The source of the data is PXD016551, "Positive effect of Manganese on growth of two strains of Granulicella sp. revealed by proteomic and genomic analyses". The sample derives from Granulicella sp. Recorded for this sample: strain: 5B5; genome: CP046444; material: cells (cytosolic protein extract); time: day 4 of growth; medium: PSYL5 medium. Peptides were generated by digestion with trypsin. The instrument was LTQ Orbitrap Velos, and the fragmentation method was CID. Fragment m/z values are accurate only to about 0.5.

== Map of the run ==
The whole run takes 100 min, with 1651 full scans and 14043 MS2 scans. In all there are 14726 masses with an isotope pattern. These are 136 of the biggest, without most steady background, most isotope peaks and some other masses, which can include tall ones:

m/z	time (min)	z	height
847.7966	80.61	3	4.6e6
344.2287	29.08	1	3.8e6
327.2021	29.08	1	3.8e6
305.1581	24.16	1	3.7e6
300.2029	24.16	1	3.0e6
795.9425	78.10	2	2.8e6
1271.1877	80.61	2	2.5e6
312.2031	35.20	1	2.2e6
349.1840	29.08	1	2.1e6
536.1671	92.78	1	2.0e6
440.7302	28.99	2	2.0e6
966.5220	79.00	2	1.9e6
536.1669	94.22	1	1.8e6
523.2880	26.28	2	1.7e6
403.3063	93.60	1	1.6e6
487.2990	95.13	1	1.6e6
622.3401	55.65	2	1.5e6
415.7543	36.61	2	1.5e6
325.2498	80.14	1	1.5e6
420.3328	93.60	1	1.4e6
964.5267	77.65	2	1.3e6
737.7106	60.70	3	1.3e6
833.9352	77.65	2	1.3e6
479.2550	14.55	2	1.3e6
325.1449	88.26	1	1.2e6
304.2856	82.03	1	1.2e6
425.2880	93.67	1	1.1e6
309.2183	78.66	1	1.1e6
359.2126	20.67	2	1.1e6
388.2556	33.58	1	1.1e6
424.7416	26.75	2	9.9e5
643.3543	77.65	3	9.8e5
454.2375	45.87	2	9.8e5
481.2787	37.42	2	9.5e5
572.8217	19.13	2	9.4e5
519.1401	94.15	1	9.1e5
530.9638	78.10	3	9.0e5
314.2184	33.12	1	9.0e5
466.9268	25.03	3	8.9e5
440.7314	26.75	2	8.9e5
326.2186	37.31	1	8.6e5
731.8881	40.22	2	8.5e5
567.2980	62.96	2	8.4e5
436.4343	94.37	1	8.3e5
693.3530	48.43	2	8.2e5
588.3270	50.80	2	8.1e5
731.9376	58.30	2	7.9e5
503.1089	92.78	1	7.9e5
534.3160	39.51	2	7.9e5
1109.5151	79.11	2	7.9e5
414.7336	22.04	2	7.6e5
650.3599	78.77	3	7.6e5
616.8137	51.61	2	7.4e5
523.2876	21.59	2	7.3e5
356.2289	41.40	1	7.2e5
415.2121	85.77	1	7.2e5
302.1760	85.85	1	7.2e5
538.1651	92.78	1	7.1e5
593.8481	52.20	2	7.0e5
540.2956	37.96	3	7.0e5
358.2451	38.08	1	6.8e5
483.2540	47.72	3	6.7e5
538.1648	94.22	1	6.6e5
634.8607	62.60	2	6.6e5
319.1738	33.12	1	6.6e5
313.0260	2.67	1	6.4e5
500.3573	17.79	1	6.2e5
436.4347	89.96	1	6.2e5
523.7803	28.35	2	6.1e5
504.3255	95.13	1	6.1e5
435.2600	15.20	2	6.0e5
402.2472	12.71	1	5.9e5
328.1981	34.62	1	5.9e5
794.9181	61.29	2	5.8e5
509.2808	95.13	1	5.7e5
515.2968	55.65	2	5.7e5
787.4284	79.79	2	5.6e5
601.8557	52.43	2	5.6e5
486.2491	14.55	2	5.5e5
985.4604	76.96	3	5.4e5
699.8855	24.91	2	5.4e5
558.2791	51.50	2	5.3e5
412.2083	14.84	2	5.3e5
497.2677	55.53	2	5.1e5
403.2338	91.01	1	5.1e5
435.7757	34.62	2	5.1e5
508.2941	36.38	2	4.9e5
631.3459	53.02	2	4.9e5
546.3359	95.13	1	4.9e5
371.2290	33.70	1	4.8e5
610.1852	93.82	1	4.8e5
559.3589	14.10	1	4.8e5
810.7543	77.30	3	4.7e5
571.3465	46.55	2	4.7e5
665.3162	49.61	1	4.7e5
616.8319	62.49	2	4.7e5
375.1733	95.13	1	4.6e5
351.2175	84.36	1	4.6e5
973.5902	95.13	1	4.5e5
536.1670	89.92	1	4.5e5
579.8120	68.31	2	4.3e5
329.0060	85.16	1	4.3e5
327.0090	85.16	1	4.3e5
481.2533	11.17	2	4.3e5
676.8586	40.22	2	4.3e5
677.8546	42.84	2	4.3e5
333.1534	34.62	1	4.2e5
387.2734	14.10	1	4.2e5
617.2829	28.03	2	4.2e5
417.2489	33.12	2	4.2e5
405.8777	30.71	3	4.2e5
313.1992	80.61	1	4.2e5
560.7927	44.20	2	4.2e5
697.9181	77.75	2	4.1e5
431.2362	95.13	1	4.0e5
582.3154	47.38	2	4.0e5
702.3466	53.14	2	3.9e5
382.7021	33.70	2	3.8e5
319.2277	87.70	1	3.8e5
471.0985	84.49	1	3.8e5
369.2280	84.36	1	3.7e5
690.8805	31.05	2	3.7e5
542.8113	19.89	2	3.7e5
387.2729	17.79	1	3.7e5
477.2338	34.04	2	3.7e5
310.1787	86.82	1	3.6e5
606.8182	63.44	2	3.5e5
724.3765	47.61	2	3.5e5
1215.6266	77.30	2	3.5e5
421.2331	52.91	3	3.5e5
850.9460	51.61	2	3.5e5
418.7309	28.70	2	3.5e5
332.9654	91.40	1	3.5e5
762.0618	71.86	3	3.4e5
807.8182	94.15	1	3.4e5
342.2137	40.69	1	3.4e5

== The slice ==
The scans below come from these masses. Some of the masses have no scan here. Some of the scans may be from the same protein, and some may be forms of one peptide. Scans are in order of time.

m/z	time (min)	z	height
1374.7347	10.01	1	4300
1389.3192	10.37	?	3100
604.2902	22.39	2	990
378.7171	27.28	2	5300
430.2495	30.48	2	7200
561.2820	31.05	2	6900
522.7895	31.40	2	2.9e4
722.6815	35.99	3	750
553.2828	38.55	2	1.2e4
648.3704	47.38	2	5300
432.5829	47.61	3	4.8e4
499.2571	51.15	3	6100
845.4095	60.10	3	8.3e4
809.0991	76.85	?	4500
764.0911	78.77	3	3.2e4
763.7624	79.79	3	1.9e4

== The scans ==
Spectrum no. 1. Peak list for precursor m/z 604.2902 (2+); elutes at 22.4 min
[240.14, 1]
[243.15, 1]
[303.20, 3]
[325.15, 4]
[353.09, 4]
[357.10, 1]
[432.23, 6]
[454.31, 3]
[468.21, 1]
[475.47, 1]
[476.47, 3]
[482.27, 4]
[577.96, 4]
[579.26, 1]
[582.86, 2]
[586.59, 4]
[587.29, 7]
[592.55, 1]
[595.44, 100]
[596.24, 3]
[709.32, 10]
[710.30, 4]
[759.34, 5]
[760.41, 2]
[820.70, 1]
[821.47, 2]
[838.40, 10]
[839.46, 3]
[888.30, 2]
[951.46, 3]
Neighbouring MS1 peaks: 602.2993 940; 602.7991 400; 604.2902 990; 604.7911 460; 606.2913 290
Interpreted peaks: none made
Plausible peptides: unidentified

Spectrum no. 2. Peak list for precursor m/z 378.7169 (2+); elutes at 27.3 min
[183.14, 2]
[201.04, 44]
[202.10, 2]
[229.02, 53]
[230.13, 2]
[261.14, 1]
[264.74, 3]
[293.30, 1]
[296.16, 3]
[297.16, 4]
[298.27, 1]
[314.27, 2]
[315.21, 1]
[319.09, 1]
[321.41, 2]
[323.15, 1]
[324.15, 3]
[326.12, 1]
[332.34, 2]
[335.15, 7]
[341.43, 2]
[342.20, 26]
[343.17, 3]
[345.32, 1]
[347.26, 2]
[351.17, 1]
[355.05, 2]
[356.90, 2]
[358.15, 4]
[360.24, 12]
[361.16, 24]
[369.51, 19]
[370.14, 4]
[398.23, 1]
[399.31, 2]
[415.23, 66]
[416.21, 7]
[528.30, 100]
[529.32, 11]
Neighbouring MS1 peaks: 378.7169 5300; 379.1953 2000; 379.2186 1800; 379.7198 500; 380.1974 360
Interpreted peaks: y4 358.15, y5 +G 415.23, y6 +I 528.30, y6++ 264.74, b2 +DL 229.02, b3 +I 342.20, b4 +G 399.31, b3-H2O 324.15, a2 201.04, prec-H2O++ 369.51, y5 isotope 416.21, y6 isotope 529.32
Plausible peptides:
- DLIGPGGK (very high, 99%)
From: Polyribonucleotide nucleotidyltransferase (pnp, A0A7W8E554, Granulicella aggregans)

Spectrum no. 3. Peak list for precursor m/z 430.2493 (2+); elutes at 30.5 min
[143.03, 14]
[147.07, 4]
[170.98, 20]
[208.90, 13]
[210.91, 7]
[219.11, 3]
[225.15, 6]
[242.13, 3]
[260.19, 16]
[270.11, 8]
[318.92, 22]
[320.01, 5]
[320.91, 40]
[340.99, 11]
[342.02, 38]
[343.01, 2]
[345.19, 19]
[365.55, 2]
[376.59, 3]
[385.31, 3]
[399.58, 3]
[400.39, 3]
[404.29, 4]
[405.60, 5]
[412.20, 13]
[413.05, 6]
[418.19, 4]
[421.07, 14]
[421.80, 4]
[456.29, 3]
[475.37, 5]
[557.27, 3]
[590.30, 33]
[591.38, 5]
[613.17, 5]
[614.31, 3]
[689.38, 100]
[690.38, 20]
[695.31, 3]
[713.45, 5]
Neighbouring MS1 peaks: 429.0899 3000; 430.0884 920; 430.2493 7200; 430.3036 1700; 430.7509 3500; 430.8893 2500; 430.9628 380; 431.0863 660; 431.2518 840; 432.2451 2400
Interpreted peaks: y1 +K 147.07, y4 +TGV 404.29, y5 +A 475.37, y6 +D 590.30, y7 +V 689.38, y7++ 345.19, b2 +GI 170.98, b3 +V 270.11, b4 +D 385.31, b5 +A 456.29, b6 +T 557.27, b8 +GV 713.45, b8-H2O 695.31, a2 143.03, a3 242.13, prec-H2O++ 421.07, y6 isotope 591.38, y7 isotope 690.38
Plausible peptides:
- GIVDATGVK (very high, 98%)
From: Polyribonucleotide nucleotidyltransferase (pnp, A0A7W8E554, Granulicella aggregans)

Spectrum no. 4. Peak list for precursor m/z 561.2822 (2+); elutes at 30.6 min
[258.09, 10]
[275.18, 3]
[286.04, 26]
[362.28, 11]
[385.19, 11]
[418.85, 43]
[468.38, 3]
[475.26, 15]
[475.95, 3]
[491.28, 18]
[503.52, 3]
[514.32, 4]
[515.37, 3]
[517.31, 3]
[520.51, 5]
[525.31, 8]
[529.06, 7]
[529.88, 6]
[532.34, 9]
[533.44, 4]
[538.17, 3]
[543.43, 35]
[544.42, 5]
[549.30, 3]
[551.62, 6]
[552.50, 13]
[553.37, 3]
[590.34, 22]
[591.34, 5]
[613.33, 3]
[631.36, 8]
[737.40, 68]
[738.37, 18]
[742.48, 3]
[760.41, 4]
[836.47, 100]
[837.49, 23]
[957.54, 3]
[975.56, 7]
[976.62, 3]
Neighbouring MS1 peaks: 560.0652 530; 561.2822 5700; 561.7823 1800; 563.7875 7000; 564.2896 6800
Interpreted peaks: y3 +GAK 275.18, y4 +S 362.28, y5 +E 491.28, y6 +V 590.34, y7 +M[Oxidation] 737.40, y8 +V 836.47, y8++ 418.85, y9++ +I 475.26, b3 +DGI 286.04, b4 +V 385.19, b5 +M[Oxidation] 532.34, b6 +V 631.36, b7 +E 760.41, b10 +SGA 975.56, b5-H2O 514.32, b6-H2O 613.33, b7-H2O 742.48, b10-H2O 957.54, a3 or y3-NH3 258.09, prec-H2O++ 552.50, b5 isotope 533.44, y6 isotope 591.34, y7 isotope 738.37, y8 isotope 837.49, b10 isotope 976.62
Plausible peptides:
- DGIVM[Oxidation]VESGAK (very high, 99%)
From: Polyribonucleotide nucleotidyltransferase (pnp, A0A7W8E554, Granulicella aggregans)

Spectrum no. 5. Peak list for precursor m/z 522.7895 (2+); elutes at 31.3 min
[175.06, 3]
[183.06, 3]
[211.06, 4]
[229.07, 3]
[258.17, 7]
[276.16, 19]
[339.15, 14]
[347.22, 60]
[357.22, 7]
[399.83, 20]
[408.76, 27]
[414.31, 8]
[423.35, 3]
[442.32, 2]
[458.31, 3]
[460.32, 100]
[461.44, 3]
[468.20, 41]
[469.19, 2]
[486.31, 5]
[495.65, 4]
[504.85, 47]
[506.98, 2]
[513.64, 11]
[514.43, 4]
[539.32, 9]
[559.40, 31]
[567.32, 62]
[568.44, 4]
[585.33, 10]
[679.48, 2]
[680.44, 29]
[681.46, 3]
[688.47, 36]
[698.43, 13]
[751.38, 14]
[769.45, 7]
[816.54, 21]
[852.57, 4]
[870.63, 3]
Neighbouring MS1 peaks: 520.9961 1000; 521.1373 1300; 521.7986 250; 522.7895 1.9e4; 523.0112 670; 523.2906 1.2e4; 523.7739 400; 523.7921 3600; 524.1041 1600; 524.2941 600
Interpreted peaks: y1 +R 175.06, y2 +T 276.16, y3 +A 347.22, y4 +L 460.32, y5 +V 559.40, y6 +E 688.47, y7 +Q 816.54, y7++ 408.76, b2 +EV 229.07, b3 +Q 357.22, b4 +E 486.31, b5 +V 585.33, b6 +L 698.43, b7 +A 769.45, b8 +T 870.63, y2-H2O 258.17, y4-H2O 442.32, y7-H2O++ 399.83, b2-H2O 211.06, b3-H2O 339.15, b4-H2O 468.20, b5-H2O 567.32, b6-H2O 680.44, b7-H2O 751.38, b8-H2O 852.57, prec-H2O++ 513.64, y4 isotope 461.44
Plausible peptides:
- EVQEVLATR (very high, 99%)
From: Outer membrane protein assembly factor BamD (HDF16_000465, A0A7W7ZAJ3, Granulicella aggregans)

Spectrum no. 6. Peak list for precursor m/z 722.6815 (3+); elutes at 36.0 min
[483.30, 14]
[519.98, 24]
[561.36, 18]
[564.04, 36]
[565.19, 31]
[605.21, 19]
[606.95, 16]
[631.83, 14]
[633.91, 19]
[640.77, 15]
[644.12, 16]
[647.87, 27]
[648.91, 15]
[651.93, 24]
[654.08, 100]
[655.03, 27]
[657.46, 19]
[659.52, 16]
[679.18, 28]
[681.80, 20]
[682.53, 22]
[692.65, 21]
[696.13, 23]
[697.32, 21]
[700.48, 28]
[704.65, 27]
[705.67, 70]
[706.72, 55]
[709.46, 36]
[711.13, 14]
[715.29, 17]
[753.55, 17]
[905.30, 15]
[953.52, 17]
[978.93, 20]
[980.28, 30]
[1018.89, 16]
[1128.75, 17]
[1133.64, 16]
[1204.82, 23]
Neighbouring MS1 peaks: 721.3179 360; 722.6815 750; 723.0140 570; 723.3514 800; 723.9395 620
Interpreted peaks: none made
Plausible peptides: unknown

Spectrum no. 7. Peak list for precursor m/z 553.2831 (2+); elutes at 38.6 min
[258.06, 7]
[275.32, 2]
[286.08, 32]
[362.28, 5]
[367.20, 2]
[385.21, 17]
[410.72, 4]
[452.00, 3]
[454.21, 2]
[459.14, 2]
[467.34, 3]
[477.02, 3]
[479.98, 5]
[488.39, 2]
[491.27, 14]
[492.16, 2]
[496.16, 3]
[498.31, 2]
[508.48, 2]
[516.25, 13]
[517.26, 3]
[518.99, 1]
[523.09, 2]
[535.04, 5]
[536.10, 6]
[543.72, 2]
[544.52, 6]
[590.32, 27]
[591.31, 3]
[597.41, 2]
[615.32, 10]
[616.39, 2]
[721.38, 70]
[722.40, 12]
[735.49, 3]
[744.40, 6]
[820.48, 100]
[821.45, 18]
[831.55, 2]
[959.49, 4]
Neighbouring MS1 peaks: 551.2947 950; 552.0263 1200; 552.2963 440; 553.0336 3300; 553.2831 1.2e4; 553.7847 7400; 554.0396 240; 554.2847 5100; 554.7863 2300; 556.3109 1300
Relative to scan 4, the neutral mass is about 16.00 Da lighter. Shared peaks include that scan's b3, b4, y4, y5 and y6. Moved by the same mass: scan 4's b5 to 516.25, b6 to 615.32, b7 to 744.40, b10 to 959.49, y7 to 721.38.
Interpreted peaks: y4 362.28, y5 +E 491.27, y6 +V 590.32, y7 +M 721.38, y8 +V 820.48, y8++ 410.72, y9++ +I 467.34, b3 +DGI 286.08, b4 +V 385.21, b5 +M 516.25, b6 +V 615.32, b7 +E 744.40, b8 +S 831.55, b10 +GA 959.49, b4-H2O 367.20, b5-H2O 498.31, prec-H2O++ 544.52, y5 isotope 492.16, b5 isotope 517.26, y6 isotope 591.31, b6 isotope 616.39, y7 isotope 722.40, y8 isotope 821.45
Plausible peptides:
- DGIVMVESGAK (very high, 99%)
From: Polyribonucleotide nucleotidyltransferase (pnp, A0A7W8E554, Granulicella aggregans)

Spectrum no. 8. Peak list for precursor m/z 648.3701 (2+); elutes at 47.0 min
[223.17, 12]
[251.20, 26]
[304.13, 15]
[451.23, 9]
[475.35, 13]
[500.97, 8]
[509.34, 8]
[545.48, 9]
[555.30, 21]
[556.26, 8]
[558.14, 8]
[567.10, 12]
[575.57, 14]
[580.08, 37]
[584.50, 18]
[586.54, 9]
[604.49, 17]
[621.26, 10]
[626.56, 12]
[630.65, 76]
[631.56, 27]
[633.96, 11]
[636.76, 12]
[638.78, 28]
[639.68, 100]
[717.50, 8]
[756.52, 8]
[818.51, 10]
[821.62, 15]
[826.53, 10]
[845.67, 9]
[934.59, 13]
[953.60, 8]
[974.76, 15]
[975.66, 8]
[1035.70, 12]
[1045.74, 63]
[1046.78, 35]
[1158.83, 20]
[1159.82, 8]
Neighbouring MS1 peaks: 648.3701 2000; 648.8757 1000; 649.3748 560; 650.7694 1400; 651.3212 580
Interpreted peaks: y4 475.35, y5 +E 604.49, y6 +L 717.50, y7 +K 845.67, y8 +E 974.76, y9 +A 1045.74, y10 +L 1158.83, y10++ 580.08, b2 +HL 251.20, b4 +AE 451.23, b7 +KLE 821.62, b8 +L 934.59, b9 +T 1035.70, b10++ +N 575.57, y5-H2O 586.54, a2 223.17, prec-H2O++ 639.68, y8 isotope 975.66, y9 isotope 1046.78, y10 isotope 1159.82
Plausible peptides:
- HLAEKLELTNK (very high, 99%)
From: Viral histone-like protein (HDF16_003029, A0A7W7ZE98, Granulicella aggregans)

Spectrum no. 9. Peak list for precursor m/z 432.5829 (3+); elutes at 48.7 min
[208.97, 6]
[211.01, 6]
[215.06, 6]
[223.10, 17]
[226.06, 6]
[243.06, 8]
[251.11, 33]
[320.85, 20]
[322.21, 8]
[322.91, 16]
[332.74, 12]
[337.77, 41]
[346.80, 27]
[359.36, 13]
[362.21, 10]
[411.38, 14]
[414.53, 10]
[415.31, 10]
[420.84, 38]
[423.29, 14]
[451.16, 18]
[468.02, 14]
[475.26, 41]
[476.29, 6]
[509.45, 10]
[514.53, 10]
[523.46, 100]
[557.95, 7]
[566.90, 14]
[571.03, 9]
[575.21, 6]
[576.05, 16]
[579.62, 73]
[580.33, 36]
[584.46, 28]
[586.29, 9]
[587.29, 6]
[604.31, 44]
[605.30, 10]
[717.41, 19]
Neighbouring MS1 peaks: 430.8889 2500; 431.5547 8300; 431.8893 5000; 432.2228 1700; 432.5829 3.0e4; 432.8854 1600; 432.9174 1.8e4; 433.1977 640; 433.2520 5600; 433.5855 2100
Same neutral mass as scan 8, in a different charge state, but 2 min later. The peaks in common include that scan's b2, b4, b10++, y4, y5, y6 and y10++.
Interpreted peaks: y3 +TNK 362.21, y4 +L 475.26, y5 +E 604.31, y6 +L 717.41, y6++ 359.36, y7++ +K 423.29, y9++ +AE 523.46, y10++ +L 579.62, b2 +HL 251.11, b3 +A 322.21, b4 +E 451.16, b4++ 226.06, b6++ +KL 346.80, b7++ +E 411.38, b8++ +L 468.02, b10++ +TN 575.21, y2-H2O 243.06, y5-H2O 586.29, b6-H2O++ 337.77, b9-H2O++ 509.45, a2 223.10, y4 isotope 476.29, y5 isotope 605.30
Plausible peptides:
- HLAEKLELTNK (very high, 99%)
From: Viral histone-like protein (HDF16_003029, A0A7W7ZE98, Granulicella aggregans)

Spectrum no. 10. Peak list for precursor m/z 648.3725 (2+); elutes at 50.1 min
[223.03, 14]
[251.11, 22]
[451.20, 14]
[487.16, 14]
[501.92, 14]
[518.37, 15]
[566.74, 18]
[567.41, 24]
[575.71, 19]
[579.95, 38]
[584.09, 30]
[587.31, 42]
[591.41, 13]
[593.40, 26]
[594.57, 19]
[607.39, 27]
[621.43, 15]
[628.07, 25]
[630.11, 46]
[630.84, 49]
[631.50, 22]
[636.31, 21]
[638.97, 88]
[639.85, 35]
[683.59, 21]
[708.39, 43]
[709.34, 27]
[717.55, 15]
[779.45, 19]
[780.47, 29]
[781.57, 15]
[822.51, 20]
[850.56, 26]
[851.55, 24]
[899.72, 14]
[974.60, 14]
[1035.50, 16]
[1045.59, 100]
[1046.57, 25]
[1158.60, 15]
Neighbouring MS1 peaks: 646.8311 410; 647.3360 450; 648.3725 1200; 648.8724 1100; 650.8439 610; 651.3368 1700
The same neutral mass as scan 9, at another charge. Shared peaks include that scan's b2, b4, y6 and y10++.
Interpreted peaks: y6 717.55, y8 +EK 974.60, y9 +A 1045.59, y10 +L 1158.60, y10++ 579.95, b2 +HL 251.11, b4 +AE 451.20, b9 1035.50, b9++ 518.37, y5-NH3 587.31, a2 223.03, prec-H2O++ 638.97, y9 isotope 1046.57
Plausible peptides:
- HLAEKLELTNK (very high, 99%)
From: Viral histone-like protein (HDF16_003029, A0A7W7ZE98, Granulicella aggregans)

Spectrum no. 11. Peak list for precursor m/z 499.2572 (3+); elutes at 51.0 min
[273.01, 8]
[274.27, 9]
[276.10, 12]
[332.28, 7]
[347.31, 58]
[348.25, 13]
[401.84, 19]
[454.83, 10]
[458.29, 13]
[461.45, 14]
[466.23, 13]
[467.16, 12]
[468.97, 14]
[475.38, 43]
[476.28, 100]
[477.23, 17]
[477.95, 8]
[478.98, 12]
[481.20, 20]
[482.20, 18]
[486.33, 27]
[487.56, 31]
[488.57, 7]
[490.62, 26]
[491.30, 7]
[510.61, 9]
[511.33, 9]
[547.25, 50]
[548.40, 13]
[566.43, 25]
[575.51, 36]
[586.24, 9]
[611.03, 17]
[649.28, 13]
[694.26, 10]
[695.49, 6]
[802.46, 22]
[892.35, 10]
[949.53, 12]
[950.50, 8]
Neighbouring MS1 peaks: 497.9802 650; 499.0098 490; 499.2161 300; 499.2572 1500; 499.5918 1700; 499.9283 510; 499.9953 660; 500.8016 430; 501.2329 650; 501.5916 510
Interpreted peaks: y2 +TR 276.10, y3 +A 347.31, y4 +E 476.28, y5 +A 547.25, y5++ 274.27, y6 +F 694.26, b7 802.46, b7++ 401.84, b8 +F 949.53, b8++ 475.38, b10++ +AE 575.51, b11++ +A 611.03, y4-H2O 458.29, b8-H2O++ 466.23, b10-H2O++ 566.43, b5 or y10++ 586.24, y4 isotope 477.23, y5 isotope 548.40, b8 isotope 950.50
Plausible peptides:
- KPVNFTDFAEATR (very high, 99%)
From: CheY-like chemotaxis protein (HDF16_000494, A0A7W7Z9L7, Granulicella aggregans)

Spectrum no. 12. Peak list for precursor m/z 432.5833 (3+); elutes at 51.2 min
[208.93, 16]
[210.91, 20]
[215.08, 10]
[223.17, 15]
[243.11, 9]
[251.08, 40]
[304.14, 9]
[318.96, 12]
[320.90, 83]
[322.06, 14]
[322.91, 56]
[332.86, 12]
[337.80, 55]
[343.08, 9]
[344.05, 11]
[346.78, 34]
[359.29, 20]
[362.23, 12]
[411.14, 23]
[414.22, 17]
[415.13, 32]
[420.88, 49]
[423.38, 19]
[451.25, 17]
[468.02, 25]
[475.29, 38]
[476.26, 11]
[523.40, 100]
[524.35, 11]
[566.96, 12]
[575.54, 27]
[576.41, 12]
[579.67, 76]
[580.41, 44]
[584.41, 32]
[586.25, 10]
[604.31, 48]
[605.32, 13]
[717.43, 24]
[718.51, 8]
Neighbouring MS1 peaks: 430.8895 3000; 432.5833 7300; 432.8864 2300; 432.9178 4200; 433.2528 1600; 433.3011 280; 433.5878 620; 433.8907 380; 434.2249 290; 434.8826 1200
Same precursor as scan 9, but 2 min later. The peaks in common include scan 9's y3, y4, y5, y6, y6++, y7++, y9++ and y10++.
Interpreted peaks: y3 +TNK 362.23, y4 +L 475.29, y5 +E 604.31, y6 +L 717.43, y6++ 359.29, y7++ +K 423.38, y9++ +AE 523.40, y10++ +L 579.67, b2 +HL 251.08, b4 +AE 451.25, b6++ +KL 346.78, b7++ +E 411.14, b8++ +L 468.02, b10++ +TN 575.54, y2-H2O 243.11, b3-H2O 304.14, a2 223.17, y4 isotope 476.26, y5 isotope 605.32, y6 isotope 718.51
Plausible peptides:
- HLAEKLELTNK (very high, 99%)
From: Viral histone-like protein (HDF16_003029, A0A7W7ZE98, Granulicella aggregans)

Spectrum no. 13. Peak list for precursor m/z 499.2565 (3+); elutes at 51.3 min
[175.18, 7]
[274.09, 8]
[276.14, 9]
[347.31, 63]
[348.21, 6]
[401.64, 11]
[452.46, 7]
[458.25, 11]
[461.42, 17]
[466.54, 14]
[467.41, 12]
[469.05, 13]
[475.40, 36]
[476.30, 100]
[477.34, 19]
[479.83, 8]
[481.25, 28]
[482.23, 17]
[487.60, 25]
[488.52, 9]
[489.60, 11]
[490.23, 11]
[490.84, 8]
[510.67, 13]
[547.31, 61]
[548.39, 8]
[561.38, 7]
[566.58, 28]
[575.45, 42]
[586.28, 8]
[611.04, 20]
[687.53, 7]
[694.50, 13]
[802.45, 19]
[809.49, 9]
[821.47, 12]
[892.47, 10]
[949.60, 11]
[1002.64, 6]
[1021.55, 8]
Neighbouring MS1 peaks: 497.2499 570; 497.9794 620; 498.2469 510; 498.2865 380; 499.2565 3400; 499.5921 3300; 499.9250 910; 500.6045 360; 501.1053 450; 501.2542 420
Same precursor as scan 11 and at about the same time. Recurring here: scan 11's b10++, b11++, y2, y3, y4, y5, y5++ and y6.
Interpreted peaks: y1 +R 175.18, y2 +T 276.14, y3 +A 347.31, y4 +E 476.30, y5 +A 547.31, y5++ 274.09, y6 +F 694.50, y7 +D 809.49, b6 687.53, b7 +D 802.45, b7++ 401.64, b8 +F 949.60, b8++ 475.40, b9++ +A 510.67, b10++ +E 575.45, b11++ +A 611.04, y4-H2O 458.25, y8-H2O 892.47, b8-H2O++ 466.54, b9-H2O 1002.64, b10-H2O++ 566.58, y4 isotope 477.34, y5 isotope 548.39
Plausible peptides:
- KPVNFTDFAEATR (very high, 99%)
From: CheY-like chemotaxis protein (HDF16_000494, A0A7W7Z9L7, Granulicella aggregans)

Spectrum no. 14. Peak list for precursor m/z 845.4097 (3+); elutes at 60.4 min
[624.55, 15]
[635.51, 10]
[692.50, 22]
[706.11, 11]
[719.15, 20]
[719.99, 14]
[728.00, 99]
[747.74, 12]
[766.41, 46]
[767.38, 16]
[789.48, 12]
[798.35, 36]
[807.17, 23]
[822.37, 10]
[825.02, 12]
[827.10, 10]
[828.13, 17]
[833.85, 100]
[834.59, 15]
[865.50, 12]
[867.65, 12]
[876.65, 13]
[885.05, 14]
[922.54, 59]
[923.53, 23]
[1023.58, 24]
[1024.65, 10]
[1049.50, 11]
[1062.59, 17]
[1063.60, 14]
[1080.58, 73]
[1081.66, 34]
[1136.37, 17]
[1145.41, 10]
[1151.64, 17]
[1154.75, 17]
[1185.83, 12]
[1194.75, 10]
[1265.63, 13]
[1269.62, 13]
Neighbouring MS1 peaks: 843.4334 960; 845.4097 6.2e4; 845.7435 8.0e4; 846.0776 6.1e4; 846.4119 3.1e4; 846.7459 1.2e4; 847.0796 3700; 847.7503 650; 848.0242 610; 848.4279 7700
Interpreted peaks: none made
Plausible peptides: no reliable match

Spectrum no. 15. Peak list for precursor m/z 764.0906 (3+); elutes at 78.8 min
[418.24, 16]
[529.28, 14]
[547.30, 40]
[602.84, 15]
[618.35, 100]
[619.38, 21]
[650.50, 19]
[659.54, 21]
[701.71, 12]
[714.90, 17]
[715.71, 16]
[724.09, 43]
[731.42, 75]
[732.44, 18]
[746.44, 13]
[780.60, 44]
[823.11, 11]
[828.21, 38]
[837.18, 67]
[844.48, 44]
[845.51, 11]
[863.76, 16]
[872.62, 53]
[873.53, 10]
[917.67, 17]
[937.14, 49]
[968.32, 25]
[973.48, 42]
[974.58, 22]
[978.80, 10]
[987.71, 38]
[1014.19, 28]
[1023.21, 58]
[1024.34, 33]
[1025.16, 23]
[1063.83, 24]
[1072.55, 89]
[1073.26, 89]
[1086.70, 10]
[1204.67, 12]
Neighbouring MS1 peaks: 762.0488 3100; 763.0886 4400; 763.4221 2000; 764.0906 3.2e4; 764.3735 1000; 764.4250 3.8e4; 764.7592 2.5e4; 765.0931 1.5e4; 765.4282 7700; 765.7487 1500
Interpreted peaks: y4 418.24, y5 +E 547.30, y6 +A 618.35, y7 +L 731.42, y8 +L 844.48, y9 +E 973.48, y10 +L 1086.70, y17++ 917.67, y18++ +T 968.32, b11 1204.67, b11++ 602.84, b12++ +L 659.54, b13++ +E 724.09, b14++ +L 780.60, b15++ +L 837.18, b16++ +A 872.62, b17++ +E 937.14, b18++ +T 987.71, b19++ +A 1023.21, b20++ +V 1072.55, b12-H2O++ 650.50, b13-H2O++ 714.90, b19-H2O++ 1014.19, b10++ or y5-H2O 529.28, y6 isotope 619.38, y7 isotope 732.44, y8 isotope 845.51, y9 isotope 974.58
Plausible peptides:
- LELTN[Deamidated]KQTAGFLELLAETAVK (moderate, 65%)
- LELTNKQ[Deamidated]TAGFLELLAETAVK (very low, 25%)
From: Viral histone-like protein (HDF16_003029, A0A7W7ZE98, Granulicella aggregans)

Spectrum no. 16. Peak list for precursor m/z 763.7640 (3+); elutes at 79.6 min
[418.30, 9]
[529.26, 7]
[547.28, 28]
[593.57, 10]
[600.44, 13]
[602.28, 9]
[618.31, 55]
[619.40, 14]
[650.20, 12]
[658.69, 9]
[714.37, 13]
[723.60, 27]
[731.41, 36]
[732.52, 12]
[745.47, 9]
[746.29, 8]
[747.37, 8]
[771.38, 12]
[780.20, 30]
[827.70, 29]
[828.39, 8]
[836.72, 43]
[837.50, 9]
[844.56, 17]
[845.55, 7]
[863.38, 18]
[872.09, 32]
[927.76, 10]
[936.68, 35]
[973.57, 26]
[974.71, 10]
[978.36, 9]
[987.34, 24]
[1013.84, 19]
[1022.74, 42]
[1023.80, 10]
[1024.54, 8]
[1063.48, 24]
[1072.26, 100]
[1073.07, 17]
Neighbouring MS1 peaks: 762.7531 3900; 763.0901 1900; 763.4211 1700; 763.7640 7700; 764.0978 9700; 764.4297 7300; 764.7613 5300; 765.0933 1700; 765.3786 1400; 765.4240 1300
Interpreted peaks: y4 418.30, y5 +E 547.28, y6 +A 618.31, y7 +L 731.41, y8 +L 844.56, y9 +E 973.57, y19++ 1024.54, b11++ 602.28, b13++ +LE 723.60, b14++ +L 780.20, b15++ +L 836.72, b16++ +A 872.09, b17++ +E 936.68, b18++ +T 987.34, b19++ +A 1022.74, b20++ +V 1072.26, y7-NH3 or b13-H2O++ 714.37, y6 isotope 619.40, y7 isotope 732.52, y8 isotope 845.55, y9 isotope 974.71
Plausible peptides:
- LELTNKQTAGFLELLAETAVK (very high, 99%)
From: Viral histone-like protein (HDF16_003029, A0A7W7ZE98, Granulicella aggregans)

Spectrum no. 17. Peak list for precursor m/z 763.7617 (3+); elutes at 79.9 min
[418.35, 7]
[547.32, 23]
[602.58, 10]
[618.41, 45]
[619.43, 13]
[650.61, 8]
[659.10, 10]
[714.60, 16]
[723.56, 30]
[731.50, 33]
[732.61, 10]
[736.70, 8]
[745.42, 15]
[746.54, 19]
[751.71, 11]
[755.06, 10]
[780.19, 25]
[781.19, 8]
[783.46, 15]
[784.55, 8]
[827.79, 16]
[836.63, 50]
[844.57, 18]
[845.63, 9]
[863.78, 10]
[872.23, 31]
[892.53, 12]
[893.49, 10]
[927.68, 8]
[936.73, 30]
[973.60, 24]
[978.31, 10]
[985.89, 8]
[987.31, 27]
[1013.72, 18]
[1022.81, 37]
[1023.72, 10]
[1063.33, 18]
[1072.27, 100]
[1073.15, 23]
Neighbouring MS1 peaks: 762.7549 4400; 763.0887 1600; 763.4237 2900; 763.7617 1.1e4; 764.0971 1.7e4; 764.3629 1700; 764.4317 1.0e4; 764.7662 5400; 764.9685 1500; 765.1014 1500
Same precursor as scan 16 and at about the same time. Shared peaks include that scan's b19++, b20++, y4, y5, y6, y7, y8 and y9.
Interpreted peaks: y4 418.35, y5 +E 547.32, y6 +A 618.41, y7 +L 731.50, y8 +L 844.57, y9 +E 973.60, b11++ 602.58, b12++ +L 659.10, b13++ +E 723.56, b14++ +L 780.19, b15++ +L 836.63, b16++ +A 872.23, b17++ +E 936.73, b18++ +T 987.31, b19++ +A 1022.81, b20++ +V 1072.27, b17-H2O++ 927.68, b18-H2O++ 978.31, b19-H2O++ 1013.72, b20-H2O++ 1063.33, y6 isotope 619.43, y7 isotope 732.61, y8 isotope 845.63
Plausible peptides:
- LELTNKQTAGFLELLAETAVK (very high, 99%)
From: Viral histone-like protein (HDF16_003029, A0A7W7ZE98, Granulicella aggregans)

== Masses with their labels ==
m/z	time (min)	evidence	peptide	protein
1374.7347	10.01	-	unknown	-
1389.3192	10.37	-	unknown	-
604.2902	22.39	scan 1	unknown	-
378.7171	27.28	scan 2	DLIGPGGK	pnp
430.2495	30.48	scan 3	GIVDATGVK	pnp
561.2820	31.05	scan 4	DGIVM[Oxidation]VESGAK	pnp
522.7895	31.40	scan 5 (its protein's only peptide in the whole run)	EVQEVLATR	Outer membrane protein assembly factor BamD (A0A7W7ZAJ3) (rests on one peptide)
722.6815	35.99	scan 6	unknown	-
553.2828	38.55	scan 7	DGIVMVESGAK	pnp
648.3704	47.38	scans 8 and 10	HLAEKLELTNK	Viral histone-like protein (A0A7W7ZE98)
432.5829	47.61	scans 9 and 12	HLAEKLELTNK	Viral histone-like protein (A0A7W7ZE98)
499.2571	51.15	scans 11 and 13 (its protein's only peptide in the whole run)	KPVNFTDFAEATR	CheY-like chemotaxis protein (A0A7W7Z9L7) (rests on one peptide)
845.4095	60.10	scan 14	unknown	-
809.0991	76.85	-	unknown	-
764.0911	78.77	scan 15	LELTN[Deamidated]KQTAGFLELLAETAVK (site uncertain)	Viral histone-like protein (A0A7W7ZE98)
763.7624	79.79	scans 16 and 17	LELTNKQTAGFLELLAETAVK	Viral histone-like protein (A0A7W7ZE98)

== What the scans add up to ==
- Scans 2, 3, 4 and 7: 3 peptides of Polyribonucleotide nucleotidyltransferase (pnp, A0A7W8E554, Granulicella aggregans). These scans cover residues 183-193, 567-574 and 578-586 of its 811 residues.
- Scans 8, 9, 10, 12, 15, 16 and 17: 2 peptides of Viral histone-like protein (HDF16_003029, A0A7W7ZE98, Granulicella aggregans). These scans cover residues 13-38 of its 98 residues.